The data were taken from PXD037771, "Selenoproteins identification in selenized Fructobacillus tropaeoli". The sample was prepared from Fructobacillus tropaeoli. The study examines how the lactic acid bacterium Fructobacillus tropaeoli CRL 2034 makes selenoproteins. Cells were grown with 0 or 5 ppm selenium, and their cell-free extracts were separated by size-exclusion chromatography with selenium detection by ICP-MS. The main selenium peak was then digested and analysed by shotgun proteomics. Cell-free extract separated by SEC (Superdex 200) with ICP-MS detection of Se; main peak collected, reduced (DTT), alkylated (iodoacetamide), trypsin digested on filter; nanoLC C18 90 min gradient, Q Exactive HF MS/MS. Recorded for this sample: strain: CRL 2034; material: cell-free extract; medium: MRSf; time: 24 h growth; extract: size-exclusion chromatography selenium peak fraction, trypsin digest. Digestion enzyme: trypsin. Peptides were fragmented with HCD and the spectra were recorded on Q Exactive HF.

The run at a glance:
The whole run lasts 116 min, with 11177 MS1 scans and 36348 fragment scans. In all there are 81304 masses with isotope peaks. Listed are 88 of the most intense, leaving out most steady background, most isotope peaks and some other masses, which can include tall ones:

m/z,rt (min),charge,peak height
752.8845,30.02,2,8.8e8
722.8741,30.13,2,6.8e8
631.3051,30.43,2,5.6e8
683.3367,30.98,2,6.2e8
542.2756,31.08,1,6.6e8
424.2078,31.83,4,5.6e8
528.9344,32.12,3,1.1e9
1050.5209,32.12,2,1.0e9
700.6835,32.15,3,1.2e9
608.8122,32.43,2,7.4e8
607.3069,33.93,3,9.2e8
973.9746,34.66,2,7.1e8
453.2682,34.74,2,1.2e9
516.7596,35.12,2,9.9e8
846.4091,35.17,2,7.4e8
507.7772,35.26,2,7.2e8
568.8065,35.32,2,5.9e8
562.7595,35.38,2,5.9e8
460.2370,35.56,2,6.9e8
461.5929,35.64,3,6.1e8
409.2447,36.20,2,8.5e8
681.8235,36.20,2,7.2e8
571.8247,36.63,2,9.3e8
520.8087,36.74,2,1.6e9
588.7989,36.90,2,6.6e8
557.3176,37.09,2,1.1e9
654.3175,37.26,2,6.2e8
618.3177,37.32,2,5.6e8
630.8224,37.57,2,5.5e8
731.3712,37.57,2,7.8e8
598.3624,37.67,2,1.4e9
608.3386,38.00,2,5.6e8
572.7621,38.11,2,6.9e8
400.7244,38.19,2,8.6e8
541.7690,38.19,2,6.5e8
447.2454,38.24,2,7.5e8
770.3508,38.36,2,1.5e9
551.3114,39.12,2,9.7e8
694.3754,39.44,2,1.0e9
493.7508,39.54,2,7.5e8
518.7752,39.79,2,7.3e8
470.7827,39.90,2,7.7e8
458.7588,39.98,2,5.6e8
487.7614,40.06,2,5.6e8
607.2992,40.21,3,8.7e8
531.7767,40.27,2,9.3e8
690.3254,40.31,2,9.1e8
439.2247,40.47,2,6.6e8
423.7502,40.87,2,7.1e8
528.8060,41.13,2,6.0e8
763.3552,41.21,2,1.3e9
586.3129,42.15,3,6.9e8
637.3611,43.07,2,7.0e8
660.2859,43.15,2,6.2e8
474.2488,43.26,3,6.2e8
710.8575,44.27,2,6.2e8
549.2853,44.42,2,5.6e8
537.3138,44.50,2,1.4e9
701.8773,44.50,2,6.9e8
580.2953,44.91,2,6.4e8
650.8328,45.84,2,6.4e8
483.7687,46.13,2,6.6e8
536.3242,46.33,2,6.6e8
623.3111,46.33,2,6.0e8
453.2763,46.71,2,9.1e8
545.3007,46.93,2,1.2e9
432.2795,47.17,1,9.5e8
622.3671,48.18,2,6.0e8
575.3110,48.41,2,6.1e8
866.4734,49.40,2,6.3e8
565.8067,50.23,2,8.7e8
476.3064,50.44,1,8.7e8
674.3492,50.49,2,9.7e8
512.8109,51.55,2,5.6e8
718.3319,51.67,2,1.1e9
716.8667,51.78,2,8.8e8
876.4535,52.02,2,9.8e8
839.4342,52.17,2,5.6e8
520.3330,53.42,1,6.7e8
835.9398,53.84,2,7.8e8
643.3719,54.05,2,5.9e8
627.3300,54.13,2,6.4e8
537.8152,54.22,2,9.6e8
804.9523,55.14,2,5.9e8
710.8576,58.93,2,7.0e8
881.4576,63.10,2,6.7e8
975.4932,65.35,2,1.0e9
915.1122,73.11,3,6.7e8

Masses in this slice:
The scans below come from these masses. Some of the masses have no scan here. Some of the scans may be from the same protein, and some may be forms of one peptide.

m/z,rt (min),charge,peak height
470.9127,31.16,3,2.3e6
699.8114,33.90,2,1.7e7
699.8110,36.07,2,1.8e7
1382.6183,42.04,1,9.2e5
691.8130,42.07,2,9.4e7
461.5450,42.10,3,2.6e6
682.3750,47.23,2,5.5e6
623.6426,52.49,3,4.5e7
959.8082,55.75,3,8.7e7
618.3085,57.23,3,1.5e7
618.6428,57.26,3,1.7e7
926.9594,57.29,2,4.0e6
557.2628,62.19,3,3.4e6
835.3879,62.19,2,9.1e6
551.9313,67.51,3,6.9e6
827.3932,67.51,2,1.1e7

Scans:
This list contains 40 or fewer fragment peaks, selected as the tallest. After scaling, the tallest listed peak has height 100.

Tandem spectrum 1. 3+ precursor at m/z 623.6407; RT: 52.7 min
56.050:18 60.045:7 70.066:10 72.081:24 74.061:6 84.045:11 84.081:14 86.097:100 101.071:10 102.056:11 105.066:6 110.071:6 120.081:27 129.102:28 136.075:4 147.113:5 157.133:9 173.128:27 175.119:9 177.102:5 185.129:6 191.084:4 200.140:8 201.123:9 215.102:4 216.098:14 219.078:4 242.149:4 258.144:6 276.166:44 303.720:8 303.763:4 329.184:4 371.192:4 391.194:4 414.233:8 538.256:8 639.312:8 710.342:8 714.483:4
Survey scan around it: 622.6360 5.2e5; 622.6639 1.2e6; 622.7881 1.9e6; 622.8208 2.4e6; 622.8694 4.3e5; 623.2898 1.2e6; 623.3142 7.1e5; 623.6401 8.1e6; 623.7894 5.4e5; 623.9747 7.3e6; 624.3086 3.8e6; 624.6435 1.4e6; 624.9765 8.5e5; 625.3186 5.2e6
ID: AKDVIQDELM(ox)ATFDTR
Match confidence: firm, 99%
Other contenders: none in contention
Protein: DNA-directed RNA polymerase subunit beta' (rpoC, A0A3F3H2A3)
Ions assigned:
immonium V	72.08
immonium T	74.06
immonium E-H2O	84.05
immonium K-NH3	84.08
immonium L/I	86.10
immonium Q	101.07
immonium E	102.06
immonium F	120.08
y1	175.12
int M(ox)A-CO	191.08
b2	200.14
int DV	215.10
int M(ox)A	219.08
int IQ	242.15
y2	276.17
y3	391.19
b4	414.23
y4	538.26
y5	639.31
y6	710.34

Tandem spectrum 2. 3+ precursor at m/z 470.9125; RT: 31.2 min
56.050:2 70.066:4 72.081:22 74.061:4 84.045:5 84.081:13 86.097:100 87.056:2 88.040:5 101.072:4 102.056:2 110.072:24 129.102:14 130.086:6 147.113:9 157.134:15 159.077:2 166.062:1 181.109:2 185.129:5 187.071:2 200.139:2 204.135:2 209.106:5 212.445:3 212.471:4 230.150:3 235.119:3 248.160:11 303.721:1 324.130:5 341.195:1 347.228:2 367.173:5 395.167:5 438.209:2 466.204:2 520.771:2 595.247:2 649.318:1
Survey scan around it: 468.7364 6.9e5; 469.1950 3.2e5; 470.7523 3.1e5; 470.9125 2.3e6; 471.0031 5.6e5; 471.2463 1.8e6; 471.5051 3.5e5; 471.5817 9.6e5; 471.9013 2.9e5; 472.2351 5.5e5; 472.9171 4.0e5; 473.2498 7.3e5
ID: LADAHAEVEQVTK
Match confidence: firm, 99%
Other contenders: none in contention
Protein: DNA-directed RNA polymerase subunit beta' (rpoC, A0A3F3H2A3)
Ions assigned:
immonium V	72.08
y1²⁺	74.06
immonium E-H2O	84.05
immonium K-NH3	84.08
immonium L/I	86.10
immonium D	88.04
immonium Q	101.07
immonium E	102.06
immonium H	110.07
y1-H2O	129.10
y1-NH3	130.09
y1	147.11
a2	157.13
int AD-CO	159.08
b2	185.13
int AD	187.07
y2-H2O	230.15
y2	248.16
int DAH	324.13
y3	347.23
int ADAH	395.17
y9²⁺	520.77
y12²⁺	649.32

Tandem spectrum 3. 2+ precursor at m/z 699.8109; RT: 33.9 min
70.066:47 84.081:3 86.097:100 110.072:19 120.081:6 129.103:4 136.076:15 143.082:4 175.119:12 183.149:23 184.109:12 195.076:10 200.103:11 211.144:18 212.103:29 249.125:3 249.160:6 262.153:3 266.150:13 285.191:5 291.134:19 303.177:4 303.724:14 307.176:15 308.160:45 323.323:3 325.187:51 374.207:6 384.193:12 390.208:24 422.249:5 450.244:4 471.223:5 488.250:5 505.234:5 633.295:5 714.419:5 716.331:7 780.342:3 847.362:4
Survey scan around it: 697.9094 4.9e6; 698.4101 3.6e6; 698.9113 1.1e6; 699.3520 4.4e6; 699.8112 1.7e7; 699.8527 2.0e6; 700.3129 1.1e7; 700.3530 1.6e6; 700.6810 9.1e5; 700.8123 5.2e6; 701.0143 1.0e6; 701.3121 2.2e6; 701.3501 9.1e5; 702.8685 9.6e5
ID: NPIYMM(ox)QDSGAR
Match confidence: good, 85%
Other contenders: NPIYM(ox)MQDSGAR (speculative, 10%)
Protein: DNA-directed RNA polymerase subunit beta' (rpoC, A0A3F3H2A3)
Ions assigned, assuming the first:
immonium P	70.07
immonium L/I	86.10
immonium Y	136.08
y1	175.12
int PI-CO	183.15
a2	184.11
b2-NH3	195.08
int PI	211.14
b2	212.10
y3	303.18
b3-H2O	307.18
b3-NH3	308.16
b3	325.19
int PIY	374.21
y4	390.21
b4-NH3	471.22
b4	488.25
y5	505.23
y6	633.30
y7-CH4SO	716.33
int PIYMM(ox)Q	780.34

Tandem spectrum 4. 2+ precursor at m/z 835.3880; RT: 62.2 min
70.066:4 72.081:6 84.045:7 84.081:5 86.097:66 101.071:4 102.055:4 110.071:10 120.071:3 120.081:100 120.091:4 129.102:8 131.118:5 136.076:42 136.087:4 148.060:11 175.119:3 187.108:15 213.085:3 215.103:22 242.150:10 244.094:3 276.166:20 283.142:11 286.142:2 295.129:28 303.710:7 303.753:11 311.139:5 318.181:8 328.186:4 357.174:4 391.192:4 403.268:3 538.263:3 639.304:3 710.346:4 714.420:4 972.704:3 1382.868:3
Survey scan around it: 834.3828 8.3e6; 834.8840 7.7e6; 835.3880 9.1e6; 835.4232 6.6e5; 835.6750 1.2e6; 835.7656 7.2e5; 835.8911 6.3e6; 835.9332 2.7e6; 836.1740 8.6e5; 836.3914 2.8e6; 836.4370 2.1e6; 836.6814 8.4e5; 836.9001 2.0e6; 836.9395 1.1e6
Against scan 1, the neutral mass is about 199.14 Da lighter. Shared peaks include scan 1's y1, y2, y3, y4, y5 and y6.
ID: DVIQDELM(ox)ATFDTR
Match confidence: firm, 99%
Other contenders: none in contention
Protein: DNA-directed RNA polymerase subunit beta' (rpoC, A0A3F3H2A3)
Ions assigned:
immonium V	72.08
immonium E-H2O	84.05
immonium L/I	86.10
immonium Q	101.07
immonium E	102.06
immonium F	120.08
y1	175.12
a2	187.11
b2	215.10
int IQ	242.15
int QD	244.09
y2	276.17
b3	328.19
int IQD	357.17
y3	391.19
y4	538.26
y5	639.30
y6	710.35

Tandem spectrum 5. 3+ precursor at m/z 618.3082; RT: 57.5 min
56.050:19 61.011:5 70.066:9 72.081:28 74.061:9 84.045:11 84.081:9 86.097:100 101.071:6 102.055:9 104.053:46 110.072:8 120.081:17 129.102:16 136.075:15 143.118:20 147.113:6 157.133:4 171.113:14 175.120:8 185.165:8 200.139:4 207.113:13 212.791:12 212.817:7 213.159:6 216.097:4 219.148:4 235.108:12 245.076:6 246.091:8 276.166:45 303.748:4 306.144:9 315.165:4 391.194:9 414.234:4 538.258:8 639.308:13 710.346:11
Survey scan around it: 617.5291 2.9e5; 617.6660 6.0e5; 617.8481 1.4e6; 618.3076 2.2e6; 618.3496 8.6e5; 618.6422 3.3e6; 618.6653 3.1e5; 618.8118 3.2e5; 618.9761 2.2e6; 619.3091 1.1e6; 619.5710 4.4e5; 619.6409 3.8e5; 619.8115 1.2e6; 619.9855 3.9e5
Against scan 1, the neutral mass is about 16.00 Da lighter. The peaks in common include that scan's b2, b4, y1, y2, y3, y4, y5 and y6.
ID: AKDVIQDELMATFDTR
Match confidence: firm, 99%
Other contenders: none in contention
Protein: DNA-directed RNA polymerase subunit beta' (rpoC, A0A3F3H2A3)
Ions assigned:
immonium V	72.08
immonium T	74.06
immonium E-H2O	84.05
immonium K-NH3	84.08
immonium L/I	86.10
immonium Q	101.07
immonium E	102.06
immonium M	104.05
immonium F	120.08
y1	175.12
int VI-CO	185.17
b2	200.14
int VI	213.16
int DE	245.08
y2	276.17
b3	315.17
y3	391.19
b4	414.23
y4	538.26
y5	639.31
y6	710.35

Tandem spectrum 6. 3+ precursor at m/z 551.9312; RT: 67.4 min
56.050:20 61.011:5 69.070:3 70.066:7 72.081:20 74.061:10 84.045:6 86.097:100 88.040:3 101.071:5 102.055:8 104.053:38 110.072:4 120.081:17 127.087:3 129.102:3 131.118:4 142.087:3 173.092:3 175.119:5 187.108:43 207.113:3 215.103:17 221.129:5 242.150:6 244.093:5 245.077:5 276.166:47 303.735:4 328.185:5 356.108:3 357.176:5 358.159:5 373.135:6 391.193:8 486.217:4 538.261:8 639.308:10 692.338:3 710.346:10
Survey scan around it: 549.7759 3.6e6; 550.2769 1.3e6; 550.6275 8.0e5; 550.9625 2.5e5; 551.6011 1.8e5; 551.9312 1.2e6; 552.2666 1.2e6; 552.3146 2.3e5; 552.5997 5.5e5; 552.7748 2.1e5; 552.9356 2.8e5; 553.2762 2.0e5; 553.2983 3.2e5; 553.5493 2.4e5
Against scan 4, this peptide measures about 15.99 Da lighter. Recurring here: scan 4's b2, b3, y1, y2, y3, y4, y5 and y6.
ID: DVIQDELMATFDTR
Match confidence: firm, 99%
Other contenders: none in contention
Protein: DNA-directed RNA polymerase subunit beta' (rpoC, A0A3F3H2A3)
Ions assigned:
immonium V	72.08
immonium T	74.06
immonium E-H2O	84.05
immonium L/I	86.10
a1	88.04
immonium Q	101.07
immonium E	102.06
immonium M	104.05
immonium F	120.08
int AT	173.09
y1	175.12
a2	187.11
b2	215.10
int IQ	242.15
int QD	244.09
int DE	245.08
y2	276.17
b3	328.19
int IQD	357.18
int DEL	358.16
int QDE	373.14
y3	391.19
int IQDE	486.22
y4	538.26
y5	639.31
y6-H2O	692.34
y6	710.35

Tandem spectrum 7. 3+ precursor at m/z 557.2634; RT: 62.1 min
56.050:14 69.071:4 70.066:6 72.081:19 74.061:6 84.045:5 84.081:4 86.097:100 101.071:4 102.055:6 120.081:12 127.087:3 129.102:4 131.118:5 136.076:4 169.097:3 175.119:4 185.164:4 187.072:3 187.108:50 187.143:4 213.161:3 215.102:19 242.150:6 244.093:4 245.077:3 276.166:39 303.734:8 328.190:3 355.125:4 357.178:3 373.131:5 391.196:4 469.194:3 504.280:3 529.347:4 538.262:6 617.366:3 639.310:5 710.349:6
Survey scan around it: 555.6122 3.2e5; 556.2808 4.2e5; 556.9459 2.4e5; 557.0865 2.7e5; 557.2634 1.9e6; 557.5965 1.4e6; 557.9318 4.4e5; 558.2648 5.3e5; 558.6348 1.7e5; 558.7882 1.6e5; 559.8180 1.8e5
The same neutral mass as scan 4, in a different charge state and at about the same time. The peaks in common include scan 4's b2, b3, y1, y2, y3, y4, y5 and y6.
ID: DVIQDELM(ox)ATFDTR
Match confidence: firm, 99%
Other contenders: none in contention
Protein: DNA-directed RNA polymerase subunit beta' (rpoC, A0A3F3H2A3)
Ions assigned:
immonium V	72.08
immonium T	74.06
immonium E-H2O	84.05
immonium L/I	86.10
immonium Q	101.07
immonium E	102.06
immonium F	120.08
y1	175.12
int VI-CO	185.16
a2	187.11
int VI	213.16
b2	215.10
int IQ	242.15
int QD	244.09
int DE	245.08
y2	276.17
b3	328.19
int IQD	357.18
y3	391.20
y4	538.26
y5	639.31
y6	710.35

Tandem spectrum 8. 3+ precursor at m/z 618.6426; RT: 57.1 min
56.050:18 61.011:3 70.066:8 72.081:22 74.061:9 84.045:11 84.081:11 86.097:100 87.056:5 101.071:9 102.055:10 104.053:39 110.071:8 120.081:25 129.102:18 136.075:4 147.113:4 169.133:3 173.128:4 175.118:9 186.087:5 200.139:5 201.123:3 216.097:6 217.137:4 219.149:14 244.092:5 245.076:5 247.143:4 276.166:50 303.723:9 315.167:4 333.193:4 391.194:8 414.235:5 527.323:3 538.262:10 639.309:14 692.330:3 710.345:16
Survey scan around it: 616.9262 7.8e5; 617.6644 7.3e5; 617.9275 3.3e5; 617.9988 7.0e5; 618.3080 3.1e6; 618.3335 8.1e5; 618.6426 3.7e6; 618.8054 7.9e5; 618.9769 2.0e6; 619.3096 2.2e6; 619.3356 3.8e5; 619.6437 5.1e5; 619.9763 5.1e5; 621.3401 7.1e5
ID: AKDVIQDELMATFDTR isolated at M+1
Match confidence: firm, 99%
Other contenders: none in contention
Protein: DNA-directed RNA polymerase subunit beta' (rpoC, A0A3F3H2A3)
Ions assigned:
immonium V	72.08
immonium T	74.06
immonium E-H2O	84.05
immonium K-NH3	84.08
immonium L/I	86.10
immonium Q	101.07
immonium E	102.06
immonium M	104.05
immonium F	120.08
y1	175.12
b2	200.14
int QD-CO	216.10
int QD	244.09
int DE	245.08
y2	276.17
b3	315.17
y3	391.19
b4	414.24
b5	527.32
y4	538.26
y5	639.31
y6-H2O	692.33
y6	710.35

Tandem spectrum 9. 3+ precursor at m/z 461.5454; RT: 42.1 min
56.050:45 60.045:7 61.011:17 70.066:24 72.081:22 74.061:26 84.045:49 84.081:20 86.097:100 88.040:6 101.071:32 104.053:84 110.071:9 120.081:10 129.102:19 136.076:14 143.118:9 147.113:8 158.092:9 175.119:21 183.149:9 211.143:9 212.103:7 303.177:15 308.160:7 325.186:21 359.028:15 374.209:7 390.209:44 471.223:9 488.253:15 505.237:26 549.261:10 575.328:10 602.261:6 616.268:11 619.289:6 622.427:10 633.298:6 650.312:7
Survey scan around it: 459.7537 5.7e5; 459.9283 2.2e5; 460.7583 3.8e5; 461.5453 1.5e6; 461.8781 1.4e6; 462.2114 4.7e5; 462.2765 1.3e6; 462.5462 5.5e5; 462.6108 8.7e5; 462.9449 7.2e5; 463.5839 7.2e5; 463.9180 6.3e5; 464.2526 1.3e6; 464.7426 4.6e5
Against scan 3, the neutral mass is about 15.99 Da lighter. The peaks in common include scan 3's b2, b3, b4, y1, y3, y4, y5 and y6.
ID: NPIYMMQDSGAR
Match confidence: firm, 99%
Other contenders: none in contention
Protein: DNA-directed RNA polymerase subunit beta' (rpoC, A0A3F3H2A3)
Ions assigned:
immonium S	60.05
immonium P	70.07
immonium Q-NH3	84.05
immonium L/I	86.10
immonium D	88.04
immonium Q	101.07
immonium M	104.05
immonium Y	136.08
y1-NH3	158.09
y1	175.12
int PI-CO	183.15
int PI	211.14
b2	212.10
y3	303.18
b3-NH3	308.16
b3	325.19
int PIY	374.21
y4	390.21
b4-NH3	471.22
b4	488.25
y5	505.24
b5-NH3	602.26
y6-NH3	616.27
b5	619.29
y6	633.30

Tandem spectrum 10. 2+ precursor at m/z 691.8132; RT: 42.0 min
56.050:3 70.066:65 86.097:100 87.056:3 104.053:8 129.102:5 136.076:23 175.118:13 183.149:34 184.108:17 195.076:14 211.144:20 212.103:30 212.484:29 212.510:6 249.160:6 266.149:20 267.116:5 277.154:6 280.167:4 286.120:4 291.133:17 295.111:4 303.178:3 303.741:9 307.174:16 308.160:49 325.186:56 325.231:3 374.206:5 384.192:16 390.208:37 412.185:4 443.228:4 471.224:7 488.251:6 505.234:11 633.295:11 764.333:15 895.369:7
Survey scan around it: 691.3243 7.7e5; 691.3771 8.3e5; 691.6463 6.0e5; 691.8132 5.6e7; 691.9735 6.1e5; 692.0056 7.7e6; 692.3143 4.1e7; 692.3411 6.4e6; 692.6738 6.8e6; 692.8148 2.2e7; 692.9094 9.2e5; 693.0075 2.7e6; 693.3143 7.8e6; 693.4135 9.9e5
Same neutral mass as scan 9, in a different charge state and at about the same time. Recurring here: scan 9's b2, b3, b4, y1, y3, y4, y5 and y6.
ID: NPIYMMQDSGAR
Match confidence: firm, 99%
Other contenders: none in contention
Protein: DNA-directed RNA polymerase subunit beta' (rpoC, A0A3F3H2A3)
Ions assigned:
immonium P	70.07
immonium L/I	86.10
a1	87.06
immonium M	104.05
immonium Y	136.08
y1	175.12
int PI-CO	183.15
a2	184.11
b2-NH3	195.08
int PI	211.14
b2	212.10
int IY-CO	249.16
int YM-CO	267.12
int IY	277.15
int YM	295.11
y3	303.18
b3-H2O	307.17
b3-NH3	308.16
b3	325.19
int PIY	374.21
y4	390.21
b4-NH3	471.22
b4	488.25
y5	505.23
y6	633.30
y7	764.33
y8	895.37

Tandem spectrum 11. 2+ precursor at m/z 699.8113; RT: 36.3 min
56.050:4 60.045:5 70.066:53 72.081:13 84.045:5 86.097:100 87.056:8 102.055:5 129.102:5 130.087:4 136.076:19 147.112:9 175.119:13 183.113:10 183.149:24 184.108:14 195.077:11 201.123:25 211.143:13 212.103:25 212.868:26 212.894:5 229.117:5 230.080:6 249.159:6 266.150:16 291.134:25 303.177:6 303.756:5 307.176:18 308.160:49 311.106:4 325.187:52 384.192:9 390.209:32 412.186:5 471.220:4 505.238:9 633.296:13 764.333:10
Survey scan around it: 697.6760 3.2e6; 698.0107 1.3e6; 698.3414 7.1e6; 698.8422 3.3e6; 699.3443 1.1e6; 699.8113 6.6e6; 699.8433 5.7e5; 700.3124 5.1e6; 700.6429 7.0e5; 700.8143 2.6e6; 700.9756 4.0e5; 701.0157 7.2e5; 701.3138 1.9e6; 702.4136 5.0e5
The same precursor as scan 3, but 2 min later. A modification may sit on another residue here, which would move the fragments between the two sites. The peaks in common include that scan's b2, b3, y1, y3, y4, y5 and y6.
ID: NPIYM(ox)MQDSGAR
Match confidence: good, 95%
Other contenders: none in contention
Protein: DNA-directed RNA polymerase subunit beta' (rpoC, A0A3F3H2A3)
Ions assigned:
immonium S	60.05
immonium P	70.07
immonium Q-NH3	84.05
immonium L/I	86.10
a1	87.06
immonium Y	136.08
y1	175.12
int PI-CO	183.15
a2	184.11
b2-NH3	195.08
int PI	211.14
b2	212.10
y3	303.18
b3-H2O	307.18
b3-NH3	308.16
int YM(ox)	311.11
b3	325.19
y4	390.21
b4-NH3	471.22
y5	505.24
y6	633.30
y7	764.33

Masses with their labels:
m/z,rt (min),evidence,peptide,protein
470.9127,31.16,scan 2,LADAHAEVEQVTK,rpoC
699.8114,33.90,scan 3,NPIYMM(ox)QDSGAR (site uncertain),rpoC
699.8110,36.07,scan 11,NPIYM(ox)MQDSGAR,rpoC
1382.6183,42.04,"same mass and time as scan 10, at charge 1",NPIYMMQDSGAR,rpoC
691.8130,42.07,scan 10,NPIYMMQDSGAR,rpoC
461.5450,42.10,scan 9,NPIYMMQDSGAR,rpoC
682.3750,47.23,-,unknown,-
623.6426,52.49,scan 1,AKDVIQDELM(ox)ATFDTR,rpoC
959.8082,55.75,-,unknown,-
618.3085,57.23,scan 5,AKDVIQDELMATFDTR,rpoC
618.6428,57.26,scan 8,AKDVIQDELMATFDTR isolated at M+1,rpoC
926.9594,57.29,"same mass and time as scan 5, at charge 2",AKDVIQDELMATFDTR,rpoC
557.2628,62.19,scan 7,DVIQDELM(ox)ATFDTR,rpoC
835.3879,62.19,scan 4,DVIQDELM(ox)ATFDTR,rpoC
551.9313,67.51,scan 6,DVIQDELMATFDTR,rpoC
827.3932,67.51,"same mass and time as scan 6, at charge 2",DVIQDELMATFDTR,rpoC

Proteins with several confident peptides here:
- Scans 1, 2, 3, 4, 5, 6, 7, 8, 9, 10 and 11: 4 peptides of DNA-directed RNA polymerase subunit beta' (rpoC, A0A3F3H2A3). These scans cover residues 674-686 and 709-736 of its 1217 residues.